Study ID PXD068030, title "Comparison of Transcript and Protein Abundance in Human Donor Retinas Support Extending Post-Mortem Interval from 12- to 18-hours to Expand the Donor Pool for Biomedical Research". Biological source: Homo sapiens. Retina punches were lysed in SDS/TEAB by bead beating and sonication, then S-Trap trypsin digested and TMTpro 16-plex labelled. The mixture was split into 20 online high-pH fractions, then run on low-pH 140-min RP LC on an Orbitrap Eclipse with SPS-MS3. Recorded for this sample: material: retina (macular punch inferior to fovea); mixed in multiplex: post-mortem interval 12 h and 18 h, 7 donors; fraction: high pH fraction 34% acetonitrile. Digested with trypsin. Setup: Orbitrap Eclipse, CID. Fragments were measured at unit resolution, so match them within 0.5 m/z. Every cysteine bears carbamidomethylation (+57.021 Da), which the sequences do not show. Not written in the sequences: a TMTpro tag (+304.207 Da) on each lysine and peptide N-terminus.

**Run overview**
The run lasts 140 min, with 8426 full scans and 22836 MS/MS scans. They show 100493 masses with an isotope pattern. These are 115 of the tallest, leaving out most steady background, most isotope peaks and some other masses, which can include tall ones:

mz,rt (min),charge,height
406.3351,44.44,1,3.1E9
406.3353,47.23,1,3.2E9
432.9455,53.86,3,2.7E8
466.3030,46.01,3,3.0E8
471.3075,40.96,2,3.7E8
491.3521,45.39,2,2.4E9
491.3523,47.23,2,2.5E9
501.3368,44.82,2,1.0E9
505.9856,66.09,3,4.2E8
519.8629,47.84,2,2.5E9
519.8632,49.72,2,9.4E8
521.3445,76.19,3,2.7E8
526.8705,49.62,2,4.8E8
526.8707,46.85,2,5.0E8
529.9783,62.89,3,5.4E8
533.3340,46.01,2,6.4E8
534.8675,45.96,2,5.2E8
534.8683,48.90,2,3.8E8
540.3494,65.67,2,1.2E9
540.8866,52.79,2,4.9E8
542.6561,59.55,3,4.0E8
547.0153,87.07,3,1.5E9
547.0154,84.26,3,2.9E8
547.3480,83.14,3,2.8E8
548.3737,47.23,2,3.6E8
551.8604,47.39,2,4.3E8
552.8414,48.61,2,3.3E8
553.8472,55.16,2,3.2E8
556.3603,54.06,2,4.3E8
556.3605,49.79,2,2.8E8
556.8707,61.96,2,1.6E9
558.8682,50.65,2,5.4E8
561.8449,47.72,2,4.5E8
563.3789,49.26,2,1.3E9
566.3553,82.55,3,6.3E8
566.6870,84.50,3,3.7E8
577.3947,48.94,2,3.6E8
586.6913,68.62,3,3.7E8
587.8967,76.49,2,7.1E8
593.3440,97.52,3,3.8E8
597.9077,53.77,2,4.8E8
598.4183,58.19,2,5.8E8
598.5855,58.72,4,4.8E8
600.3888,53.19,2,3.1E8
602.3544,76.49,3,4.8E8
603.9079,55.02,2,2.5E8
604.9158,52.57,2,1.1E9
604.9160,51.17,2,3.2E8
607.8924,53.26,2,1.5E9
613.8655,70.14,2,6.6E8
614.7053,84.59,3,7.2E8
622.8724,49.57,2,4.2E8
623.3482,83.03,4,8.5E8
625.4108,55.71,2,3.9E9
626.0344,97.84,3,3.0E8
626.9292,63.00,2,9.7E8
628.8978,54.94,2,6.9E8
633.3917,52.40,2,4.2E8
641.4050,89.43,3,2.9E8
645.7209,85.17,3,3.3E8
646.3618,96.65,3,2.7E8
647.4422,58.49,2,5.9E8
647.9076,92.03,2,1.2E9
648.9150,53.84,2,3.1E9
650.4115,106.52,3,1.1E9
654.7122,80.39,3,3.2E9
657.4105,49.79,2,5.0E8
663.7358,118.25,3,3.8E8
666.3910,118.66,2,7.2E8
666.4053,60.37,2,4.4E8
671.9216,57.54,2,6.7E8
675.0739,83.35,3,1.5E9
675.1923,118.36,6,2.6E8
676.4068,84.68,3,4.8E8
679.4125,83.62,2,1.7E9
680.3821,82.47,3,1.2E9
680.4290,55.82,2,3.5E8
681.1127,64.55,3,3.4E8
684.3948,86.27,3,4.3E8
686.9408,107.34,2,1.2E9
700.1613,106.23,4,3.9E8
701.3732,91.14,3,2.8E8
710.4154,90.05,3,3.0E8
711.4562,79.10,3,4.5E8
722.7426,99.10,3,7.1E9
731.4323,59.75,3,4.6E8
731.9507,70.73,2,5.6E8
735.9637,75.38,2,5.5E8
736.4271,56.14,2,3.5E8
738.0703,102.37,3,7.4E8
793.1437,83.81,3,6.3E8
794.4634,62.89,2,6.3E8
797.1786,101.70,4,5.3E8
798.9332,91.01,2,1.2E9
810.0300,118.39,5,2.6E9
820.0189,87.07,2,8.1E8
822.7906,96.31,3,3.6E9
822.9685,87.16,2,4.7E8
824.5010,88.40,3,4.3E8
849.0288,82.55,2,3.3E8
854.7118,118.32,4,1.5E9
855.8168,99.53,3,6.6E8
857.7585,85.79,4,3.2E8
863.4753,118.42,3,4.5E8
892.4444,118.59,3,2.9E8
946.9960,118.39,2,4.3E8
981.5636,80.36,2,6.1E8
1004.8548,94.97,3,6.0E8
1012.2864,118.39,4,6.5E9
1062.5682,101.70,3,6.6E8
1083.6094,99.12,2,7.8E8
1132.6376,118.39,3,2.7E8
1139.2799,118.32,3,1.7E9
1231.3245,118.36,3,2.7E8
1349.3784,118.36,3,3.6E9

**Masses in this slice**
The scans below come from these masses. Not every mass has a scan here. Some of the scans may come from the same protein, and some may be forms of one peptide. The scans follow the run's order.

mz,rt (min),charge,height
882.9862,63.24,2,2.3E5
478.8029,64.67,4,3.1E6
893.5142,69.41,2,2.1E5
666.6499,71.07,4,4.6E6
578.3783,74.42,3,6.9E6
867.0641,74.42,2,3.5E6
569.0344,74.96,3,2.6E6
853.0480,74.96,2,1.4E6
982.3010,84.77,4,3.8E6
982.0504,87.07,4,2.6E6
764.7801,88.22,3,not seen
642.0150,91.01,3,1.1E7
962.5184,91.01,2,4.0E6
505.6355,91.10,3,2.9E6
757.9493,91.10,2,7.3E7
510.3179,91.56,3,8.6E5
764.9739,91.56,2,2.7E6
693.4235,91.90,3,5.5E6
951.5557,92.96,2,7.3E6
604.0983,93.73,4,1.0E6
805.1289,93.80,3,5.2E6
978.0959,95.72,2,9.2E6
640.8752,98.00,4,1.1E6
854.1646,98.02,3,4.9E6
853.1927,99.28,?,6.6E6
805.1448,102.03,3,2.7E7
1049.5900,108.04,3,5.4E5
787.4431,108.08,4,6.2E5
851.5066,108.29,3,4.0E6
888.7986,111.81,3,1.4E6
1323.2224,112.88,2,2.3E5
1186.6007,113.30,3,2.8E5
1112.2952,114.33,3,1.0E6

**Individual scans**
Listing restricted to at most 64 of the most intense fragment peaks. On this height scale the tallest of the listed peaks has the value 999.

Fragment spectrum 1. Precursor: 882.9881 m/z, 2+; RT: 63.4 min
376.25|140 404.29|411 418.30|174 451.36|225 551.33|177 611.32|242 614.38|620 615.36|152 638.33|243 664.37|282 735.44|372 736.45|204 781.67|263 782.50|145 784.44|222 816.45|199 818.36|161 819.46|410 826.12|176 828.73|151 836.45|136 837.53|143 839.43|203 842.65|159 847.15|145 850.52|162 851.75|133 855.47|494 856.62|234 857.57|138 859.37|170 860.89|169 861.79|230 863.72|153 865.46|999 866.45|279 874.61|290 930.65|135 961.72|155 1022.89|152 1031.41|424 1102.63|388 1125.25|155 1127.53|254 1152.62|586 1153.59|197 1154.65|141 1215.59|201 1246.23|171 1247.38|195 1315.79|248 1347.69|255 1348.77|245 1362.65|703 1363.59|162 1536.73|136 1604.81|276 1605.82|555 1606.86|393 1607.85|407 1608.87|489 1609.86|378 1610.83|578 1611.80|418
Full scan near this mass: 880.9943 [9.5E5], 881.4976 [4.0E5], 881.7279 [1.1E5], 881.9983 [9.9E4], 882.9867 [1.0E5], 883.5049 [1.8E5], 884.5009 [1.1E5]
Fragment matches: b1 (418.30), y1 (451.36), y2 (611.32), b3 (638.33), y4 (781.67), y4 M+1 (782.50), y7 (1127.53), y9 (1347.69), y9 M+1 (1348.77)
Suggested sequence: LGYSMQGLCK
Estimated probability: 0.60
Next best: other (confidence 0.40)
From: Solute carrier family 25 member 3 (SLC25A3, Q00325), if the peptide is right

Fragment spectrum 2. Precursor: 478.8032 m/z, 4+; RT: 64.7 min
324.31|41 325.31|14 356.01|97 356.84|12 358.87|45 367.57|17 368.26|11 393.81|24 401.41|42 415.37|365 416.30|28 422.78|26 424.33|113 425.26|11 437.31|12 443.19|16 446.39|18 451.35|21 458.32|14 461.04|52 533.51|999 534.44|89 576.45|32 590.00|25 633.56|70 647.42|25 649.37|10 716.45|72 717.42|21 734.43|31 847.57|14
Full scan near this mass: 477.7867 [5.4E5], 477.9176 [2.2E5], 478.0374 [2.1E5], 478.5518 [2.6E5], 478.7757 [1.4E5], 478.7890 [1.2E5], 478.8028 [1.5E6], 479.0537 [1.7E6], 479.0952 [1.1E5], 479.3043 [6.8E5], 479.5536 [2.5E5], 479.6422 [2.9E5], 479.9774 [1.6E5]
Fragment matches: y7^3+ (356.01), b6-H2O^2+ (415.37), b6^2+ (424.33), y1 (451.35), y7^2+ (533.51), b3 (576.45), y8^2+ (590.00), y9^2+ (633.56), b4 (647.42), b5 (734.43), b6 (847.57)
Suggested sequence: ASLASLPPLHVAK
Estimated probability: 0.90
Next best: -
From: Dynactin subunit 1 (DCTN1, Q14203)

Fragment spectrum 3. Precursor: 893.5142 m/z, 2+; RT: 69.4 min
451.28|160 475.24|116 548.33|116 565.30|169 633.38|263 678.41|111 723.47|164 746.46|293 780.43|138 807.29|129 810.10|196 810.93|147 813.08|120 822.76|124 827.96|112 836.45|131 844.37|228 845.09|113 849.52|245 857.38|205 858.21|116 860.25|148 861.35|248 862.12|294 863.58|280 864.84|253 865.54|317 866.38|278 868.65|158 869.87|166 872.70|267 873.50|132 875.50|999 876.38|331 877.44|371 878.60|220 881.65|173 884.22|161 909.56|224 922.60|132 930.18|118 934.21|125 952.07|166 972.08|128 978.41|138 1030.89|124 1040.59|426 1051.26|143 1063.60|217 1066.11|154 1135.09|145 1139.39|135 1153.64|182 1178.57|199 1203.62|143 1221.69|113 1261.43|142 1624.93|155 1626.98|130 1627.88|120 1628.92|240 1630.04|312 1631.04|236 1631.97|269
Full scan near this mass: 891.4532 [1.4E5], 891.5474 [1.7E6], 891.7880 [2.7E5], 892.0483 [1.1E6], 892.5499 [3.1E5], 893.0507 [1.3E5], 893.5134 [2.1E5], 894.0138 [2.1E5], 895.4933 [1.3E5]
Fragment matches: y1 (451.28), y2-NH3 (548.33), y2 (565.30), b3 (633.38), y4 (723.47), b4 (746.46), a5 (849.52), b5 (877.44), b5 M+1 (878.60), y5 (909.56), y6 (1040.59), b6 (1063.60), y7 (1153.64), b8-H2O (1203.62), b8 (1221.69)
Suggested sequence: SQILMWSANK
Estimated probability: 0.99
Next best: -
From: Cone cGMP-specific 3',5'-cyclic phosphodiesterase subunit alpha' (PDE6C, P51160)

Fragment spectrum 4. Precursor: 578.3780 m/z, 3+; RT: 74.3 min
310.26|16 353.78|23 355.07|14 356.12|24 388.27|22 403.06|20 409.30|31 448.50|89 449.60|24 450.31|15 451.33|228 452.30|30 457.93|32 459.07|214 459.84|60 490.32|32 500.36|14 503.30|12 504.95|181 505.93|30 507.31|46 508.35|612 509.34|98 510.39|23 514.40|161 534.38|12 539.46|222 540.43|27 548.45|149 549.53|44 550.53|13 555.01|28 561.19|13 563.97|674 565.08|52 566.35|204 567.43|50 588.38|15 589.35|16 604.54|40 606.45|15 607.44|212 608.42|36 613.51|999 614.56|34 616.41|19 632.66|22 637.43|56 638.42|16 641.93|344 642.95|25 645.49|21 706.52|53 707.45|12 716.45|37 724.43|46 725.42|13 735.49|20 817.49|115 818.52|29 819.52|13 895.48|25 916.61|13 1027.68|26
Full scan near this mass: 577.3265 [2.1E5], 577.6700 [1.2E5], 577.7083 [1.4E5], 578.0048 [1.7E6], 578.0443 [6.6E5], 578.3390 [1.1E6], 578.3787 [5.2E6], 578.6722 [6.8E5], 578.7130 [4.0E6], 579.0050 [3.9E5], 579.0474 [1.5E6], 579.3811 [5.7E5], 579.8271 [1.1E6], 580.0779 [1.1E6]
Fragment matches: y4^2+ (353.78), b5^2+ (409.30), y1 (451.33), y1 M+1 (452.30), b6^2+ (457.93), y6^2+ (459.07), y2-H2O (490.32), y2 (508.35), b7^2+ or b2-H2O (514.40), b8^2+ (563.97), y3 (607.44), y3 M+1 (608.42), b9^2+ (613.51), b10^2+ (641.93), b3 (645.49), y4 (706.52), y4 M+1 (707.45), b4 (716.45), b5 (817.49), b5 M+1 (818.52), y6 (916.61), b7 (1027.68)
Suggested sequence: NLLATPIVVGK
Estimated probability: 0.99
Next best: -
From: Cone cGMP-specific 3',5'-cyclic phosphodiesterase subunit alpha' (PDE6C, P51160)

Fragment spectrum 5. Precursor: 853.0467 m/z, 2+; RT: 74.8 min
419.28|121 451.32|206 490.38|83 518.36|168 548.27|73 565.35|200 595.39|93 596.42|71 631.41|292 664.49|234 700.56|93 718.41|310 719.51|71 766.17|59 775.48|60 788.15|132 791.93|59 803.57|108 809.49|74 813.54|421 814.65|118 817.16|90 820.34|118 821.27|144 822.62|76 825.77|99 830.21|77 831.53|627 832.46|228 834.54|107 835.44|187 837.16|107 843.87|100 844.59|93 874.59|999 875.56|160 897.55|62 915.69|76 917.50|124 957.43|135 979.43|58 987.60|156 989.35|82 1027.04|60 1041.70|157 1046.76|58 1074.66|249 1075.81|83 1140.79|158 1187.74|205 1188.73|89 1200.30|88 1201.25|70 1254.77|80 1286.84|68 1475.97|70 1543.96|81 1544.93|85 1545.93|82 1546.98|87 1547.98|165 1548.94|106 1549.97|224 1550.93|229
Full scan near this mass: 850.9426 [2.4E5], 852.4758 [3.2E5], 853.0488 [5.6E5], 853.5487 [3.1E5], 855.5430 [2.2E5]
Fragment matches: b1 (419.28), y1 (451.32), a2 (490.38), b2 (518.36), y2-NH3 (548.27), y2 (565.35), b3 (631.41), y3 (664.49), b4-H2O (700.56), b4 (718.41), b4 M+1 (719.51), a5 (803.57), b5-H2O (813.54), b5-H2O M+1 (814.65), b5 (831.53), b5 M+1 (832.46), parent-H2O^2+ (843.87), y5 (874.59), y5 M+1 (875.56), y6 (987.60), b7 (1041.70), y7 (1074.66), y7 M+1 (1075.81), b8 (1140.79), y8 (1187.74), y8 M+1 (1188.73), b9 (1254.77), y9 (1286.84)
Suggested sequence: NVLSLPIVNK
Estimated probability: 0.99
Next best: -
From: Cone cGMP-specific 3',5'-cyclic phosphodiesterase subunit alpha' (PDE6C, P51160)

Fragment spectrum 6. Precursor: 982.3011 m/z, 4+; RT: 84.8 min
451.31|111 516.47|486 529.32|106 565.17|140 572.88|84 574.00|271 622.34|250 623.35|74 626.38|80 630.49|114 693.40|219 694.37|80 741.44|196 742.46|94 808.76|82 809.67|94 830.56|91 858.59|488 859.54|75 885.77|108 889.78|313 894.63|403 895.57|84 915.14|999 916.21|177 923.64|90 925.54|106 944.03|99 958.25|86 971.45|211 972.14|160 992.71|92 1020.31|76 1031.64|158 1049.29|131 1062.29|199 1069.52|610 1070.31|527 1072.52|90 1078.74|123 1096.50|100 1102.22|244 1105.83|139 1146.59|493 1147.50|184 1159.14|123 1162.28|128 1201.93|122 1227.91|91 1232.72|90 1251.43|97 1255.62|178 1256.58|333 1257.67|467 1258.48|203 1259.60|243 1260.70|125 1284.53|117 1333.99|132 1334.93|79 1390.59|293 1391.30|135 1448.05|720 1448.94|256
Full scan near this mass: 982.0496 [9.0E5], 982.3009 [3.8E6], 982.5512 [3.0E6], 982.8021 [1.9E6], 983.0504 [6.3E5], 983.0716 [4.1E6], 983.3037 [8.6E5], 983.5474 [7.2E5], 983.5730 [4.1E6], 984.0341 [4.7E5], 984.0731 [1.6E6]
Fragment matches: y1 (451.31), b3 or y8^2+ (630.49), b5 (830.56), b22^3+ (889.78), b9 (1257.67), b9 M+1 (1258.48), y8 (1259.60), y8 M+1 (1260.70), y20^2+ (1284.53), b22^2+ (1333.99)
Suggested sequence: EPVISAVEQTAQRTTTTAVHIQPAQEQVRK via the M+1 peak
Estimated probability: 0.75
Next best: other (confidence 0.25)
From: Isoform 12 of Titin (TTN, Q8WZ42-12) (or a close relative), if the peptide is right

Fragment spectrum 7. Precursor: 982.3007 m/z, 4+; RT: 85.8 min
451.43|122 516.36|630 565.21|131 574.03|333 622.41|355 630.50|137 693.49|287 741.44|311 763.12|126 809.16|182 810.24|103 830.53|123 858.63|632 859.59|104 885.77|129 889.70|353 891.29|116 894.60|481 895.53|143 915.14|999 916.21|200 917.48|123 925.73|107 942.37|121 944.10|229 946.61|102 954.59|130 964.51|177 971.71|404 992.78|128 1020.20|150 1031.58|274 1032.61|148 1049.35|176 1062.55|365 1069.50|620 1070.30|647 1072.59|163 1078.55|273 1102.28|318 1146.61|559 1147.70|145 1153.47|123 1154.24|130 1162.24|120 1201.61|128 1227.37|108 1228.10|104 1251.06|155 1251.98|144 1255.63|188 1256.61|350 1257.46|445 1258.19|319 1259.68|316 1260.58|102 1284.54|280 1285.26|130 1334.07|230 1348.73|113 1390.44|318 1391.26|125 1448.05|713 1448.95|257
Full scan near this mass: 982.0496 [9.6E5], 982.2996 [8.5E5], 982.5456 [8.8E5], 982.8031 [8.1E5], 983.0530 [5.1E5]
Fragment matches: y1 or b6^2+ (451.43), y8^2+ or b3 (630.50), b5 (830.53), b22^3+ (889.70), b9 (1257.46), y8 (1259.68), y8 M+1 (1260.58), y20^2+ (1284.54), b22^2+ (1334.07)
Suggested sequence: EPVISAVEQTAQRTTTTAVHIQPAQEQVRK via the M+1 peak
Estimated probability: 0.55
Next best: other (confidence 0.45)
From: Isoform 12 of Titin (TTN, Q8WZ42-12) (or a close relative), if the peptide is right

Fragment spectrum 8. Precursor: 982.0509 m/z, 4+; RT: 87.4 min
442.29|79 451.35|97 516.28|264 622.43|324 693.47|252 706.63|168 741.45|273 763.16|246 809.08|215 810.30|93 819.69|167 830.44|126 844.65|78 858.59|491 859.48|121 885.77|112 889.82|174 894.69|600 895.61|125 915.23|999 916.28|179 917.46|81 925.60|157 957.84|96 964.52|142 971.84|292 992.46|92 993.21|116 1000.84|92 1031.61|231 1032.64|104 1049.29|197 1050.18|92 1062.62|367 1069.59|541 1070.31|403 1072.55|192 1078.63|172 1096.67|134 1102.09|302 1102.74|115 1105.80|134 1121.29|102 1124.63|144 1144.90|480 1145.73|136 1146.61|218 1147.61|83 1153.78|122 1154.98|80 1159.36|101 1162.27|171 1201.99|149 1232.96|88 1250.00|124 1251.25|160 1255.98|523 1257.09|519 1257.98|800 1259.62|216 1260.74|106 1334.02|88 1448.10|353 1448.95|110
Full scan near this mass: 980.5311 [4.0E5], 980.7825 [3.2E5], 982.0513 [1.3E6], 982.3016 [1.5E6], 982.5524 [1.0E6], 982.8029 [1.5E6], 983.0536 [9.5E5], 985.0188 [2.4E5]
Fragment matches: b6-H2O^2+ (442.29), y1 (451.35), y3 (706.63), y11^2+ (819.69), b5 (830.44), b19^2+ (1144.90), y8 (1259.62), y8 M+1 (1260.74), b22^2+ (1334.02)
Suggested sequence: EPVISAVEQTAQRTTTTAVHIQPAQEQVRK
Estimated probability: 0.40
Next best: other (confidence 0.60)
From: Isoform 12 of Titin (TTN, Q8WZ42-12) (or a close relative), if the peptide is right

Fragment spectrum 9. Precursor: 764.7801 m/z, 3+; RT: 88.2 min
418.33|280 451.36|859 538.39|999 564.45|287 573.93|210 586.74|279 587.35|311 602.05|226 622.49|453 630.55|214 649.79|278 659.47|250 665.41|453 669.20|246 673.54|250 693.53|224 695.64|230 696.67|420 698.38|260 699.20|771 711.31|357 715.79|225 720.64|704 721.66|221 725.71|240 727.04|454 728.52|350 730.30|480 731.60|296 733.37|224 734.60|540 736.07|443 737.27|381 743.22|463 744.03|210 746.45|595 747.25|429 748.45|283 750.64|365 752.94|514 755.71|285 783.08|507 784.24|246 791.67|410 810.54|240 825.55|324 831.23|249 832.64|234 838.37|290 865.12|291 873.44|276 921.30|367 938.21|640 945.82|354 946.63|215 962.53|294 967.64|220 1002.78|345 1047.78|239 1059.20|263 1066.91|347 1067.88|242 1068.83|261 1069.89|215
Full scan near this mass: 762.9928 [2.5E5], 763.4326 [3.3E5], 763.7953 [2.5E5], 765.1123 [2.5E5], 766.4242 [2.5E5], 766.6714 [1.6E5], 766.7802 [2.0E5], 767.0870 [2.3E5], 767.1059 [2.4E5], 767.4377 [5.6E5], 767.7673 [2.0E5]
Fragment matches: b1 (418.33), y1 (451.36), y2 (564.45), y7^2+ or b8^2+ (573.93), y3-H2O or y9-H2O^2+ (693.53), y3 (711.31), b11^2+ (734.60), b12^2+ (791.67), y4 (825.55), b13^2+ (865.12), y14^2+ (938.21), y5 (962.53)
Suggested sequence: IPSSTVQEALHNFLK
Estimated probability: 0.99
Next best: -
From: Regulator of microtubule dynamics protein 2 (RMDN2, Q96LZ7)

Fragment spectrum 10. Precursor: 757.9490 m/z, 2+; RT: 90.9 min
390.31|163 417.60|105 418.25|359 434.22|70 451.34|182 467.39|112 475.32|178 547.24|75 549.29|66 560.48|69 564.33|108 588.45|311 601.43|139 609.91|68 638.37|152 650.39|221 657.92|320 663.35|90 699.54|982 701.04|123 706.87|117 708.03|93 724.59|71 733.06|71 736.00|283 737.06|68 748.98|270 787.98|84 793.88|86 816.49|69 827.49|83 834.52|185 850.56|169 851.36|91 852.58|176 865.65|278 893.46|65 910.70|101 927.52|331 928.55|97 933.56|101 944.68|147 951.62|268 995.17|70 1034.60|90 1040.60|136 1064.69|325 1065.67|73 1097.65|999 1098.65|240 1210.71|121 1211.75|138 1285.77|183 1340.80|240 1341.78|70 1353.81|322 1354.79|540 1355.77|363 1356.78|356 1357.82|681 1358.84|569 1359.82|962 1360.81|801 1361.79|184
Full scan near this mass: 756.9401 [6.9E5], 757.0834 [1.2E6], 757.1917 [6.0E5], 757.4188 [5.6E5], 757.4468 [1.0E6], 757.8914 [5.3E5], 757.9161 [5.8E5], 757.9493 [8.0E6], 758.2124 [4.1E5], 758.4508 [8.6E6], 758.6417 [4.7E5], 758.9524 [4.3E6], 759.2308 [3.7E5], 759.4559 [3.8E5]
Fragment matches: a1 (390.31), b1 (418.25), y3-NH3 (434.22), y3 (451.34), b2 (475.32), y4-NH3 (547.24), y9^2+ (549.29), a3 (560.48), y4 (564.33), b3 (588.45), y5 (663.35), parent-H2O^2+ (748.98), b5-H2O (834.52), b5 (852.58), y7 (927.52), y7 M+1 (928.55), b6-H2O (933.56), b6 (951.62), y8 (1040.60), b7 (1064.69), b7 M+1 (1065.67), y9 (1097.65), y9 M+1 (1098.65), b8 (1211.75), b9 (1340.80), b9 M+1 (1341.78)
Suggested sequence: LGIYTVLFER
Estimated probability: 0.99
Next best: -
From: Mitochondrial 2-oxoglutarate/malate carrier protein (SLC25A11, Q02978)

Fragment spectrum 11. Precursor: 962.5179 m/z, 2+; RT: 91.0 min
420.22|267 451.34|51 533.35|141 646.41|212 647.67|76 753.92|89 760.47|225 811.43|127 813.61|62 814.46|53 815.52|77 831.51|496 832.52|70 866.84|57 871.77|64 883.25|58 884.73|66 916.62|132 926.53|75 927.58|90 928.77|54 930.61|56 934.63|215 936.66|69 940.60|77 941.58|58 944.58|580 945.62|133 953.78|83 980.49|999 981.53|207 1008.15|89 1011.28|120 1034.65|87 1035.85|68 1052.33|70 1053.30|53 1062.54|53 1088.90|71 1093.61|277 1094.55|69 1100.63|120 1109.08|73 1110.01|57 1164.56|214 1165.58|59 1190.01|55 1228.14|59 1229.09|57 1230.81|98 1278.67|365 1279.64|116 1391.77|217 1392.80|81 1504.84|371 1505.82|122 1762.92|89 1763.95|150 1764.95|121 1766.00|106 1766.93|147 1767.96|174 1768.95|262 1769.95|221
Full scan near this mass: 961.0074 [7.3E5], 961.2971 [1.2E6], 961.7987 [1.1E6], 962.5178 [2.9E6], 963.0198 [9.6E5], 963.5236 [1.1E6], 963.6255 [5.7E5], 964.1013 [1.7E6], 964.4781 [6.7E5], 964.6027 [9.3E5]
Fragment matches: b1 (420.22), b2 (533.35), b3 (646.41), b4 (760.47), b5-H2O (813.61), b5 (831.51), b5 M+1 (832.52), a6 (916.62), b6-H2O (926.53), b6-NH3 (927.58), b6-NH3 M+1 (928.77), b6 (944.58), b6 M+1 (945.62), parent-H2O^2+ (953.78), y8 (980.49), y8 M+1 (981.53), y9 (1093.61), y9 M+1 (1094.55), y10 (1164.56), y10 M+1 (1165.58), y11 (1278.67), y11 M+1 (1279.64), y12 (1391.77), y12 M+1 (1392.80), y13 (1504.84), y13 M+1 (1505.82)
Suggested sequence: DLLNALPNMFTNTR
Estimated probability: 0.99
Next best: -
From: Protein transport protein Sec24B (SEC24B, O95487)

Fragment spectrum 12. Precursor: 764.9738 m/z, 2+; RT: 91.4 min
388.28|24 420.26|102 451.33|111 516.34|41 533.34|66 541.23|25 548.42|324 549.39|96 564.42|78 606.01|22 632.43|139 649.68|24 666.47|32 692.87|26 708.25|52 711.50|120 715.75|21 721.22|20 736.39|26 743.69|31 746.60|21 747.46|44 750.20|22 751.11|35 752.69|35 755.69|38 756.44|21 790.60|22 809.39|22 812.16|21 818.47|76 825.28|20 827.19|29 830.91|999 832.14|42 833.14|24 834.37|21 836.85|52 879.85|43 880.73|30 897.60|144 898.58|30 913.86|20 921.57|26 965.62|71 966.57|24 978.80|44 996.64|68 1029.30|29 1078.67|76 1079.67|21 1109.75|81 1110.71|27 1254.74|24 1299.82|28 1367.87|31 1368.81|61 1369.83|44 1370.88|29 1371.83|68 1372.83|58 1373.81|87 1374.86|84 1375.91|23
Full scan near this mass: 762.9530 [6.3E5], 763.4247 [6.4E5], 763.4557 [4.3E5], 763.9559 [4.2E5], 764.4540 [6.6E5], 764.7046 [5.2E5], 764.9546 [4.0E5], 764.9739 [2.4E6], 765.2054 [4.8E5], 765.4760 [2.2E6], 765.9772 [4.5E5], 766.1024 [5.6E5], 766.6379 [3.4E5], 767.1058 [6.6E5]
Fragment matches: b1 (420.26), y1 (451.33), b2 (533.34), y2 (564.42), b3 (632.43), y3 (711.50), b4 (818.47), y4 (897.60), y4 M+1 (898.58), b5 (965.62), b5 M+1 (966.57), y5 (996.64), b6 (1078.67), b6 M+1 (1079.67), y6 (1109.75), y6 M+1 (1110.71)
Suggested sequence: DIVWFLK
Estimated probability: 0.99
Next best: -
From: Exportin-4 (XPO4, Q9C0E2)

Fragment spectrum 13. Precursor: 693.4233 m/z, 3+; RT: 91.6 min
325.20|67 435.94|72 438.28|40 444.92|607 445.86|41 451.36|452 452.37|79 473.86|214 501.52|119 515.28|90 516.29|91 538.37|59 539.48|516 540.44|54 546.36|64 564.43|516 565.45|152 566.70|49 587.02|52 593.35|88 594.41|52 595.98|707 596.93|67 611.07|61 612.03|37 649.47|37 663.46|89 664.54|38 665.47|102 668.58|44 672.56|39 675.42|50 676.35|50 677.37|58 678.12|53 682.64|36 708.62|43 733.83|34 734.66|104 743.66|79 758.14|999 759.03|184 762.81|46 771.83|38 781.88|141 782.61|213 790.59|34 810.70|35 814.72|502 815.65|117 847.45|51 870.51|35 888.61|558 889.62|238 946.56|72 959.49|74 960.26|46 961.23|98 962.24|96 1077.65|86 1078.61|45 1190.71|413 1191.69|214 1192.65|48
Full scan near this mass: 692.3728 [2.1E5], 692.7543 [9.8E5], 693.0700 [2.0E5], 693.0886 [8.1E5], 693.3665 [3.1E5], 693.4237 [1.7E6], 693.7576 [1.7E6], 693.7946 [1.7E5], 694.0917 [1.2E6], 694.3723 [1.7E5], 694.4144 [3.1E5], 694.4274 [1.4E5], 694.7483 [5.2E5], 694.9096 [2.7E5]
Fragment matches: y5^2+ (444.92), y1 (451.36), y1 M+1 (452.37), b7^2+ (473.86), y6^2+ (501.52), b8^2+ (539.48), y2 (564.43), y2 M+1 (565.45), b9^2+ (595.98), y3 (663.46), y3 M+1 (664.54), b4 (677.37), b11^2+ (708.62), b12^2+ (758.14), b5 (790.59), b13^2+ (814.72), b6 (847.45), y5 (888.61), y5 M+1 (889.62), b7 (946.56), b8 (1077.65), b8 M+1 (1078.61), b9 (1190.71), b9 M+1 (1191.69)
Suggested sequence: LSDGIGVMLPQVLK
Estimated probability: 0.99
Next best: -
From: DNA mismatch repair protein Msh6 (MSH6, P52701)

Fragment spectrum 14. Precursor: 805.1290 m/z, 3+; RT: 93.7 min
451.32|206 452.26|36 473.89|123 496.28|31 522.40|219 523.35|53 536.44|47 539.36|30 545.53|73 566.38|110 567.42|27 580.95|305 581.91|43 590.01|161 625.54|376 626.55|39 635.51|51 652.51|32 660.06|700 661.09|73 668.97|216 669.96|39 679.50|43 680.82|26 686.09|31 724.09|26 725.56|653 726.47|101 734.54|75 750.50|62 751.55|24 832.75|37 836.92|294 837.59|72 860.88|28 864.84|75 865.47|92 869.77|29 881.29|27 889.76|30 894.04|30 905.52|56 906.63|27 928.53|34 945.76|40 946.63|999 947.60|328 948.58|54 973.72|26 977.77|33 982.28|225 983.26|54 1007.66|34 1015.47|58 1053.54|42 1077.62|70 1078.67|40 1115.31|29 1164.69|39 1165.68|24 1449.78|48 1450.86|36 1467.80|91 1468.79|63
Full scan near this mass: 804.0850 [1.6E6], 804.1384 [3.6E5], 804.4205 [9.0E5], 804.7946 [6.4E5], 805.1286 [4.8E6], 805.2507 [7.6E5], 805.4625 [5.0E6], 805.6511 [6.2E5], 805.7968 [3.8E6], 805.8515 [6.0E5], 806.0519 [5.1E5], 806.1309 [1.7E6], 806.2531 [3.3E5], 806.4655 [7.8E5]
Fragment matches: y1 (451.32), y1 M+1 (452.26), y6^2+ (473.89), y2 (522.40), y2 M+1 (523.35), y7^2+ (539.36), b9-H2O^2+ (580.95), b9^2+ (590.01), b10^2+ (625.54), y3 (635.51), b11-H2O^2+ (660.06), b11^2+ (668.97), b12-H2O^2+ (725.56), b12^2+ (734.54), y4 (750.50), y4 M+1 (751.55), b6 (905.52), b6 M+1 (906.63), y6 (946.63), y6 M+1 (947.60), b17^2+ (982.28), y7 (1077.62), y7 M+1 (1078.67), y8 (1164.69), y8 M+1 (1165.68), b12-H2O (1449.78), b12-H2O M+1 (1450.86), b12 (1467.80), b12 M+1 (1468.79)
Suggested sequence: MISGLVTTAASMPVDIAK
Estimated probability: 0.99
Next best: -
From: Mitochondrial 2-oxoglutarate/malate carrier protein (SLC25A11, Q02978)

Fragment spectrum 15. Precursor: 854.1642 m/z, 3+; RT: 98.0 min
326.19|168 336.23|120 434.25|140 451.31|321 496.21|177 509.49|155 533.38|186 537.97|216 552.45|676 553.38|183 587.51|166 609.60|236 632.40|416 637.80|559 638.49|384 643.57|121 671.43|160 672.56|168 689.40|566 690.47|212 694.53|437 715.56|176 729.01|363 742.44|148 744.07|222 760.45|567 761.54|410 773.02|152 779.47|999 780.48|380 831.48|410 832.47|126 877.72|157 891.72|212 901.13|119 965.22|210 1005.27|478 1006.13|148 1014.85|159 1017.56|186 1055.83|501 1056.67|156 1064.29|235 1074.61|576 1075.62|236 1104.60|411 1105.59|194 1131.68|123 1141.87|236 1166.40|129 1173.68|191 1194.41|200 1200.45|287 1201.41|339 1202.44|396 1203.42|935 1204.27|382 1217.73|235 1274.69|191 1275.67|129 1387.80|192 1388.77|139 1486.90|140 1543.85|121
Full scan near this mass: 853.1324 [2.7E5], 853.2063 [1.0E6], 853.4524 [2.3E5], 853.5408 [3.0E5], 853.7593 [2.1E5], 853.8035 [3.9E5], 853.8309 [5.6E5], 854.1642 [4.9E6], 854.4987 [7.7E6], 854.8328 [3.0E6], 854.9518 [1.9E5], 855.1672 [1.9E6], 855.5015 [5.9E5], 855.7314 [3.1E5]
Fragment matches: b1 (434.25), y1 (451.31), y6^2+ (509.49), b2 (533.38), y7^2+ (537.97), y2 (552.45), y2 M+1 (553.38), y8^2+ (587.51), b3 (632.40), b9^2+ (637.80), y3-H2O (671.43), y10^2+ (672.56), y3 (689.40), y3 M+1 (690.47), b10^2+ (694.53), y11^2+ (729.01), y4-H2O (742.44), b11^2+ (744.07), y4 (760.45), b4 (779.47), b4 M+1 (780.48), y5 (831.48), y5 M+1 (832.47), y14^2+ (891.72), b14^2+ (901.13), y15^2+ (965.22), b16^2+ (1005.27), y16^2+ (1014.85), y6 (1017.56), b17^2+ (1055.83), y17^2+ (1064.29), y7 (1074.61), y7 M+1 (1075.62), b7 (1104.60), b7 M+1 (1105.59), y8 (1173.68), b8 (1217.73), b9 (1274.69), b9 M+1 (1275.67), b10 (1387.80), b10 M+1 (1388.77), b11 (1486.90), b12 (1543.85)
Suggested sequence: EVVFPLDIGIVGWAAHTK
Estimated probability: 0.99
Next best: -
From: Cone cGMP-specific 3',5'-cyclic phosphodiesterase subunit alpha' (PDE6C, P51160)

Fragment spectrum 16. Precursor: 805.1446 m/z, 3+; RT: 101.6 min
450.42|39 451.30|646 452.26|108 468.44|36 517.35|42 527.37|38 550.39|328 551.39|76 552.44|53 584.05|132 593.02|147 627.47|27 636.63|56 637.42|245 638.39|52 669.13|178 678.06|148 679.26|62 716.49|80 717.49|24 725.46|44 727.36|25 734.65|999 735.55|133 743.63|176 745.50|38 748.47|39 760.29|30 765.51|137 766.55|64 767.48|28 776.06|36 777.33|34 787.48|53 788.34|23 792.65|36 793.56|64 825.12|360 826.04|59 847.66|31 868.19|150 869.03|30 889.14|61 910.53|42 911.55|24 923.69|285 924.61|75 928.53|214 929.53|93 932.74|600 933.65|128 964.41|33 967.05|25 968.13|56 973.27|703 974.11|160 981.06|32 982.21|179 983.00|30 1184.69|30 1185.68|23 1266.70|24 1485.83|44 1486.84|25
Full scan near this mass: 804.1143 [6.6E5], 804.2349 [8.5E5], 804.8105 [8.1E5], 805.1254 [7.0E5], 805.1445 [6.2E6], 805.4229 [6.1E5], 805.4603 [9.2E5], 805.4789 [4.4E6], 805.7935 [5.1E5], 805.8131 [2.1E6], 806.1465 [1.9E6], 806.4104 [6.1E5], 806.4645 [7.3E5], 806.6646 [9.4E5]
Fragment matches: y1 (451.30), y1 M+1 (452.26), b2 (517.35), y2 (550.39), y2 M+1 (551.39), b8-H2O^2+ (584.05), b8^2+ (593.02), b9-H2O^2+ (627.47), y3 (637.42), y3 M+1 (638.39), b10-H2O^2+ (678.06), b4 (727.36), b11-H2O^2+ (734.65), b11^2+ (743.63), y4-NH3 (748.47), y4 (765.51), y4 M+1 (766.55), b12^2+ (825.12), b13^2+ (889.14), y5-H2O (910.53), b14-H2O^2+ (923.69), y5 (928.53), y5 M+1 (929.53), b14^2+ (932.74), b15-H2O^2+ (973.27), b15^2+ (982.21), b8 (1184.69), b8 M+1 (1185.68), b11 (1485.83), b11 M+1 (1486.84)
Suggested sequence: VLPIEQSLSTLYQSVK
Estimated probability: 0.99
Next best: -
From: Prominin-1 (PROM1, O43490)

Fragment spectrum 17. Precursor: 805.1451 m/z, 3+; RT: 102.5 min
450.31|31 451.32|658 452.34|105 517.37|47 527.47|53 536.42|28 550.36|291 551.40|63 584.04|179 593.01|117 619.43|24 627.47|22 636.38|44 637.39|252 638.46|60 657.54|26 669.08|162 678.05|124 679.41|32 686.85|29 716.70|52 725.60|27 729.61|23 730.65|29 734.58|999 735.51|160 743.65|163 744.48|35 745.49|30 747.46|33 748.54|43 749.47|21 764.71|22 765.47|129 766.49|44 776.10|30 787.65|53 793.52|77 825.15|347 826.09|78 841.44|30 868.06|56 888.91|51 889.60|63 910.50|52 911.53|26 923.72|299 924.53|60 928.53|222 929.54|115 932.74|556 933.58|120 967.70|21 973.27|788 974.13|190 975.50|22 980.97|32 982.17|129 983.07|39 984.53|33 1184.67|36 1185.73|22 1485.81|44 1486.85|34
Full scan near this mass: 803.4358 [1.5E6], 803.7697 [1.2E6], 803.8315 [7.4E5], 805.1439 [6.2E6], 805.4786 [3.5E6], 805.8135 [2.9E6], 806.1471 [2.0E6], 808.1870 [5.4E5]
Same precursor as scan 16. The peaks in common include that scan's b12^2+, b14^2+, b15^2+, y1, y2, y3, y4 and y5.
Fragment matches: y1 (451.32), y1 M+1 (452.34), b2 (517.37), y2 (550.36), y2 M+1 (551.40), b8-H2O^2+ (584.04), b8^2+ (593.01), y3-H2O (619.43), b9^2+ (636.38), y3 (637.39), y3 M+1 (638.46), b10-H2O^2+ (678.05), b10^2+ (686.85), b11-H2O^2+ (734.58), b11^2+ (743.65), y4-H2O (747.46), y4 (765.47), y4 M+1 (766.49), b12^2+ (825.15), y5-H2O (910.50), b14-H2O^2+ (923.72), y5 (928.53), y5 M+1 (929.54), b14^2+ (932.74), b15-H2O^2+ (973.27), b15^2+ (982.17), b6 (984.53), b8 (1184.67), b8 M+1 (1185.73), b11 (1485.81), b11 M+1 (1486.85)
Suggested sequence: VLPIEQSLSTLYQSVK
Estimated probability: 0.99
Next best: -
From: Prominin-1 (PROM1, O43490)

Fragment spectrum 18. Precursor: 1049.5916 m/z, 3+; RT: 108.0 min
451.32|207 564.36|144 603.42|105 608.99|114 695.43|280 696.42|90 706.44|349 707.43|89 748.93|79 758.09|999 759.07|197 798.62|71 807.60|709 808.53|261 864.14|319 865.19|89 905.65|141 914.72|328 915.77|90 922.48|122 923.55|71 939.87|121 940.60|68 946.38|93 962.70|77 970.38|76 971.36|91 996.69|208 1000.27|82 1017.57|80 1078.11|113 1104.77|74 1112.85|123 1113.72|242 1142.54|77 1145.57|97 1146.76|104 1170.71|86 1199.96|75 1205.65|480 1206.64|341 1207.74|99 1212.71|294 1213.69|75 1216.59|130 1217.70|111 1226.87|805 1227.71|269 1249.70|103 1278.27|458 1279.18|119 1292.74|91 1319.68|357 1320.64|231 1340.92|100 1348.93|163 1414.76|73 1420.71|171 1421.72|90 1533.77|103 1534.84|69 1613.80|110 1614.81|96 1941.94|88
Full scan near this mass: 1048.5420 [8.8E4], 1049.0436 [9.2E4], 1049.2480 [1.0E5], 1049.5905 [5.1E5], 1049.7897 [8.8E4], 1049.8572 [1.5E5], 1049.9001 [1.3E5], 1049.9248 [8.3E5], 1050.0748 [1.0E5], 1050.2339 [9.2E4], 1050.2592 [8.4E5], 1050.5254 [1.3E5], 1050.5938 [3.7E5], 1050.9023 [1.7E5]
Fragment matches: y1 (451.32), y2 (564.36), y7^2+ (603.42), b11^2+ (608.99), y3 (695.43), y3 M+1 (696.42), b14-H2O^2+ (748.93), b14^2+ (758.09), b15-H2O^2+ (798.62), b15^2+ (807.60), y4 (808.53), b16^2+ (864.14), b17-H2O^2+ (905.65), b17^2+ (914.72), y5 (922.48), y5 M+1 (923.55), b7 (946.38), b18-H2O^2+ (962.70), b18^2+ (971.36), b8 (1017.57), b10 (1145.57), y7 (1205.65), y7 M+1 (1206.64), b11 (1216.59), b11 M+1 (1217.70), b22^2+ (1226.87), y8 (1319.68), y8 M+1 (1320.64), b24^2+ (1348.93), y9 (1420.71), y9 M+1 (1421.72), y10 (1533.77), y10 M+1 (1534.84), b15 (1613.80), b15 M+1 (1614.81), b18 (1941.94)
Suggested sequence: GGLELGDAGAAGQLVLTNPWNIMIK
Estimated probability: 0.99
Next best: -
From: Deoxynucleotidyltransferase terminal-interacting protein 1 (DNTTIP1, Q9H147)

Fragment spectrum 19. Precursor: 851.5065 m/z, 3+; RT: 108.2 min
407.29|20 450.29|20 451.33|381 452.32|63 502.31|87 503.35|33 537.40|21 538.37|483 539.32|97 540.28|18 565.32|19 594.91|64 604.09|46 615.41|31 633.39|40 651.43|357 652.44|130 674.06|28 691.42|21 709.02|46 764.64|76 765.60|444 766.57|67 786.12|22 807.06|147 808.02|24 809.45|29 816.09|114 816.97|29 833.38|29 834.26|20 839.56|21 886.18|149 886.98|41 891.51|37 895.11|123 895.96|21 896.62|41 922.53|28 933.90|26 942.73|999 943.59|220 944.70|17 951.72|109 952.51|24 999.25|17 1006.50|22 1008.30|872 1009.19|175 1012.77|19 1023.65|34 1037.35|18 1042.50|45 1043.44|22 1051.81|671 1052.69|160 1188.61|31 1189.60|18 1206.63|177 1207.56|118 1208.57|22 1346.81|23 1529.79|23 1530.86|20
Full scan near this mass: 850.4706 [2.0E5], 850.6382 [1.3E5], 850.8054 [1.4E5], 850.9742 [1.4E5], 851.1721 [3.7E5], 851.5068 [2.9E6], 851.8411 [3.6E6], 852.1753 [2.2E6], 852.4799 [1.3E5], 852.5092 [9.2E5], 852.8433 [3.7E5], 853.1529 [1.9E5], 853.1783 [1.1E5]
Fragment matches: y1 (451.33), y1 M+1 (452.32), b2-NH3 (502.31), b2-NH3 M+1 (503.35), y2 (538.37), y2 M+1 (539.32), b9-H2O^2+ (594.91), b9^2+ (604.09), y3-H2O (633.39), y3 (651.43), y10^2+ (674.06), b4 (691.42), b11^2+ (709.02), y4 (764.64), b12^2+ (765.60), b13-H2O^2+ (807.06), b13^2+ (816.09), b15-H2O^2+ (886.18), b6 (891.51), b15^2+ (895.11), b16-H2O^2+ (942.73), b16^2+ (951.72), b7 (1006.50), b17^2+ (1008.30), y7 (1023.65), b18^2+ (1051.81), b9-H2O (1188.61), b9-H2O M+1 (1189.60), b9 (1206.63), b9 M+1 (1207.56), y10 (1346.81), b12 (1529.79), b12 M+1 (1530.86)
Suggested sequence: DVTATVDSLPLITASILSK
Estimated probability: 0.99
Next best: -
From: Thymidine phosphorylase (TYMP, P19971)

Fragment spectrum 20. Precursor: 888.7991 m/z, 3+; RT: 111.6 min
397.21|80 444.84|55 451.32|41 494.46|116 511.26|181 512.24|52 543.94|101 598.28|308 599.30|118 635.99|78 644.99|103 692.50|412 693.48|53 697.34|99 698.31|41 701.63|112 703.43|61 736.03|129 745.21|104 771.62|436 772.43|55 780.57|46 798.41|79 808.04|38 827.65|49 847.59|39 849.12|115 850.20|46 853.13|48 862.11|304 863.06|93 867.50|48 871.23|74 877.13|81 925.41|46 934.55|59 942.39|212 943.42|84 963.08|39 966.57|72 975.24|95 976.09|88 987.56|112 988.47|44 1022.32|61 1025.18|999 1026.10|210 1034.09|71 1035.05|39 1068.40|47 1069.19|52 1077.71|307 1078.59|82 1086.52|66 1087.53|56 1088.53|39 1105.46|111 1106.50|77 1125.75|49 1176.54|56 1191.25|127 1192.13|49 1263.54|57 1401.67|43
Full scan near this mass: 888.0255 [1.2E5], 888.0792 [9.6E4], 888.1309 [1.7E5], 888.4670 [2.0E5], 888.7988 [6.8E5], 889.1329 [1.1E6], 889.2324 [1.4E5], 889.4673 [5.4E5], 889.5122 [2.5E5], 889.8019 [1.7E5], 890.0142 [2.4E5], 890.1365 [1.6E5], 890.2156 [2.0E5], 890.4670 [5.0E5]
Fragment matches: y3 (397.21), b7^2+ (494.46), y4 (511.26), y4 M+1 (512.24), b8^2+ (543.94), y5 (598.28), y5 M+1 (599.30), b10^2+ (644.99), b11-H2O^2+ (692.50), y6 (697.34), y6 M+1 (698.31), b11^2+ (701.63), b4 (703.43), b12-H2O^2+ (736.03), b12^2+ (745.21), b13-H2O^2+ (771.62), y7 (798.41), b14^2+ (862.11), y8-H2O (867.50), y9 (942.39), y9 M+1 (943.42), b7 (987.56), b7 M+1 (988.47), b18-H2O^2+ (1025.18), b18^2+ (1034.09), b19^2+ (1077.71), b8 (1086.52), y10 (1105.46), y10 M+1 (1106.50), y11 (1176.54), b21^2+ (1191.25), y12 (1263.54), b11 (1401.67)
Suggested sequence: DALVNAVVDSLSAYGSTVSNLQH
Estimated probability: 0.99
Next best: -
From: Protein transport protein Sec24B (SEC24B, O95487)

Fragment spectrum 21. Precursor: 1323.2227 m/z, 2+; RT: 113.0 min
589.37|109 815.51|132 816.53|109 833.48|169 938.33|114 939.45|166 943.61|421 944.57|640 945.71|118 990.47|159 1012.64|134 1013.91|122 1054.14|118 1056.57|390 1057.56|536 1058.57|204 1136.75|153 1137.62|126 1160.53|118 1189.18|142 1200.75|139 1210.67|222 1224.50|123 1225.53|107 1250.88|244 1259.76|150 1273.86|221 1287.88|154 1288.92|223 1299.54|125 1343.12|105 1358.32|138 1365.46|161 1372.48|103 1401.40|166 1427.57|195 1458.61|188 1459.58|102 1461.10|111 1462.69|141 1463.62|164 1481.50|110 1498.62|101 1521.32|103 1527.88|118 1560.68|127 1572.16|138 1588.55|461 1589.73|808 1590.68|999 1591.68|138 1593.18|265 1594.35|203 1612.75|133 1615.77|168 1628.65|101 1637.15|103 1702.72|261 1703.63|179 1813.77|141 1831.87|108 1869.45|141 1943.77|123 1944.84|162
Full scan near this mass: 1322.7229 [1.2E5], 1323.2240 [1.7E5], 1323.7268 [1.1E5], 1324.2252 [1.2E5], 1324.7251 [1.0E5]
Fragment matches: b3 (589.37), b5 (815.51), y8 (938.33), b6 (943.61), b7 (1056.57), b8-NH3 (1136.75), b8-NH3 M+1 (1137.62), y10 (1200.75), y13 (1588.55)
Suggested sequence: VANLLQIPQYFDLEIYSTGR via the M+1 peak
Estimated probability: 0.75
Next best: other (confidence 0.25)
From: Cohesin subunit SA-1 (STAG1, Q8WVM7), if the peptide is right

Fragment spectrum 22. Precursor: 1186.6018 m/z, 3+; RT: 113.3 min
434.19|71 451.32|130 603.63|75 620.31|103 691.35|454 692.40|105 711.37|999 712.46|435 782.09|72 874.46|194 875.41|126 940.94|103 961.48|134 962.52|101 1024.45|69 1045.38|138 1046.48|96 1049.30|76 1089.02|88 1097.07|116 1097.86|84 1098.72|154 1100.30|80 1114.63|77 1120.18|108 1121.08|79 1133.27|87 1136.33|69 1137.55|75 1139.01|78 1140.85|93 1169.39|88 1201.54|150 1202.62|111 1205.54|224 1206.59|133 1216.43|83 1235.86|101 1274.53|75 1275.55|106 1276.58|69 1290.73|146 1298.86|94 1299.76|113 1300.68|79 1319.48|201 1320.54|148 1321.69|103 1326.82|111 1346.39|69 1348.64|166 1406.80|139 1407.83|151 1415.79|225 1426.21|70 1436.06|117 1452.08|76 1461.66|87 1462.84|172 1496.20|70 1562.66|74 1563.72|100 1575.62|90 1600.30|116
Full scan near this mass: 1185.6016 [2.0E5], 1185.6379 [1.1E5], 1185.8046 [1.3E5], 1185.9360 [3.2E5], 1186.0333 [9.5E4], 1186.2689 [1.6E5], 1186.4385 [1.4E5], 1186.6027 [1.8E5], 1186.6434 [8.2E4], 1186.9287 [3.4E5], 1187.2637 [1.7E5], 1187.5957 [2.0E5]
Fragment matches: b1 (434.19), y1 (451.32), b2 (620.31), b3 (691.35), b3 M+1 (692.40), y3 (711.37), y3 M+1 (712.46), y4 (874.46), y4 M+1 (875.41), y5 (961.48), y5 M+1 (962.52), b7 (1045.38), b7 M+1 (1046.48), y15^2+ (1049.30), b18^2+ (1120.18), b9 (1201.54), b9 M+1 (1202.62), y7 (1205.54), y7 M+1 (1206.59), b10 (1348.64), b11 (1461.66)
Suggested sequence: EWAPGAEGVFLTGDFNGWNPFSYPYK
Estimated probability: 0.90
Next best: -
From: 1,4-alpha-glucan-branching enzyme (GBE1, Q04446)

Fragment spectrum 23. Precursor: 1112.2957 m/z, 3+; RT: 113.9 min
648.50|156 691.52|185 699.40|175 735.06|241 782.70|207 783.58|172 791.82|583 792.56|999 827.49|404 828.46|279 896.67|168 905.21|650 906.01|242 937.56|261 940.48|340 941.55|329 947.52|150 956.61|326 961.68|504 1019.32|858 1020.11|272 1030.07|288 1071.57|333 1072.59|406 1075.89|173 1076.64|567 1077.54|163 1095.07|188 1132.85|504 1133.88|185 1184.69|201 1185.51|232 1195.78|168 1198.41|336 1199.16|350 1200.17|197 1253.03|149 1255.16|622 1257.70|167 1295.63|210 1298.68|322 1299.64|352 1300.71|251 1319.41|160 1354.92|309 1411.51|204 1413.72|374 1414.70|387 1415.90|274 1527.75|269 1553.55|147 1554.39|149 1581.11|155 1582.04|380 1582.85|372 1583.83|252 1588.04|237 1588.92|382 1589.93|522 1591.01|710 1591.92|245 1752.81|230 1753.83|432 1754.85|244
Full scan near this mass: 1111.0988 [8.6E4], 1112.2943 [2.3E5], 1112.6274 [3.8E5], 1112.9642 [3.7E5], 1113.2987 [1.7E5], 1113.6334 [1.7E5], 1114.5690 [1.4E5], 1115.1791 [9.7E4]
Fragment matches: b7^2+ (691.52), y6 (699.40), b8^2+ (735.06), b9^2+ (791.82), y7 (827.49), b11^2+ (905.21), b3 (937.56), y8 (940.48), b12^2+ (961.68), b13^2+ (1019.32), y9 (1071.57), b14^2+ (1075.89), y19^2+ (1095.07), b15^2+ (1132.85), y10 (1184.69), b16^2+ (1198.41), b17^2+ (1255.16), y11 (1298.68), y12 (1413.72), y12 M+1 (1414.70), b23^2+ (1581.11), y15 (1752.81)
Suggested sequence: AEKPLFSSNPELDNLMIQAIQVLR
Estimated probability: 0.99
Next best: -
From: Homeobox protein Meis1 (MEIS1, O00470) (or a close relative)

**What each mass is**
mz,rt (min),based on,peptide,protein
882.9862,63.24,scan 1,LGYSMQGLCK (uncertain),"SLC25A3, if the peptide is right"
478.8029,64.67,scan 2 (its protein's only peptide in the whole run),ASLASLPPLHVAK,DCTN1 (rests on one peptide)
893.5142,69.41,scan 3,SQILMWSANK,PDE6C
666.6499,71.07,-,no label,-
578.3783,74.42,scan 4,NLLATPIVVGK,PDE6C
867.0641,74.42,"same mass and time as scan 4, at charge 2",NLLATPIVVGK,PDE6C
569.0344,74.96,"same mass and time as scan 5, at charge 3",NVLSLPIVNK,PDE6C
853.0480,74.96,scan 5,NVLSLPIVNK,PDE6C
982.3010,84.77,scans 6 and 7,EPVISAVEQTAQRTTTTAVHIQPAQEQVRK via the M+1 peak (uncertain),"TTN (or a close relative), if the peptide is right"
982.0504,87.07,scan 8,EPVISAVEQTAQRTTTTAVHIQPAQEQVRK (only a guess),"TTN (or a close relative), if the peptide is right"
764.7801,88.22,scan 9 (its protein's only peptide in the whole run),IPSSTVQEALHNFLK,RMDN2 (rests on one peptide)
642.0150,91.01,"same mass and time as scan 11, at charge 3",DLLNALPNMFTNTR,SEC24B
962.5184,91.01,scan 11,DLLNALPNMFTNTR,SEC24B
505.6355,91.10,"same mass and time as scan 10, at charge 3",LGIYTVLFER,SLC25A11
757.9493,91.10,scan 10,LGIYTVLFER,SLC25A11
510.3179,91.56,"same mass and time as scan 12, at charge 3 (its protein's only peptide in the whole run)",DIVWFLK,XPO4 (rests on one peptide)
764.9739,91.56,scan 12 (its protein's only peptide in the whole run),DIVWFLK,XPO4 (rests on one peptide)
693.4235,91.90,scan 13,LSDGIGVMLPQVLK,MSH6
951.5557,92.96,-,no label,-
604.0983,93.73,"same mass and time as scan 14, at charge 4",MISGLVTTAASMPVDIAK,SLC25A11
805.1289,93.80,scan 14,MISGLVTTAASMPVDIAK,SLC25A11
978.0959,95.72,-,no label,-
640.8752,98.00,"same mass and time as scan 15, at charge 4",EVVFPLDIGIVGWAAHTK,PDE6C
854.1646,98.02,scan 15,EVVFPLDIGIVGWAAHTK,PDE6C
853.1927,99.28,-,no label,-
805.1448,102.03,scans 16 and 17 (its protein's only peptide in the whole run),VLPIEQSLSTLYQSVK,PROM1 (rests on one peptide)
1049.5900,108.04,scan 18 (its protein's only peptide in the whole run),GGLELGDAGAAGQLVLTNPWNIMIK,DNTTIP1 (rests on one peptide)
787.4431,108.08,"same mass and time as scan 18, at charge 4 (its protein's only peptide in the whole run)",GGLELGDAGAAGQLVLTNPWNIMIK,DNTTIP1 (rests on one peptide)
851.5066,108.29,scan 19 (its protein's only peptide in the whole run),DVTATVDSLPLITASILSK,TYMP (rests on one peptide)
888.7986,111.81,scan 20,DALVNAVVDSLSAYGSTVSNLQH,SEC24B
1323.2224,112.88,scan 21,VANLLQIPQYFDLEIYSTGR via the M+1 peak (uncertain),"STAG1, if the peptide is right"
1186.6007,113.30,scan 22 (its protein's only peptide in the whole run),EWAPGAEGVFLTGDFNGWNPFSYPYK,GBE1 (rests on one peptide)
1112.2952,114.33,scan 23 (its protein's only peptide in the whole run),AEKPLFSSNPELDNLMIQAIQVLR,MEIS1 (or a close relative) (rests on one peptide)

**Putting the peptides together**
- Scans 3, 4, 5 and 15: 4 peptides of Cone cGMP-specific 3',5'-cyclic phosphodiesterase subunit alpha' (PDE6C, P51160). These scans cover residues 133-150, 178-188, 240-249 and 386-395 of its 858 residues.
- Scans 10 and 14: 2 peptides of Mitochondrial 2-oxoglutarate/malate carrier protein (SLC25A11, Q02978). These scans cover residues 99-108 and 227-244 of its 314 residues.
- Scans 11 and 20: 2 peptides of Protein transport protein Sec24B (SEC24B, O95487). These scans cover residues 771-784 and 1040-1062 of its 1268 residues.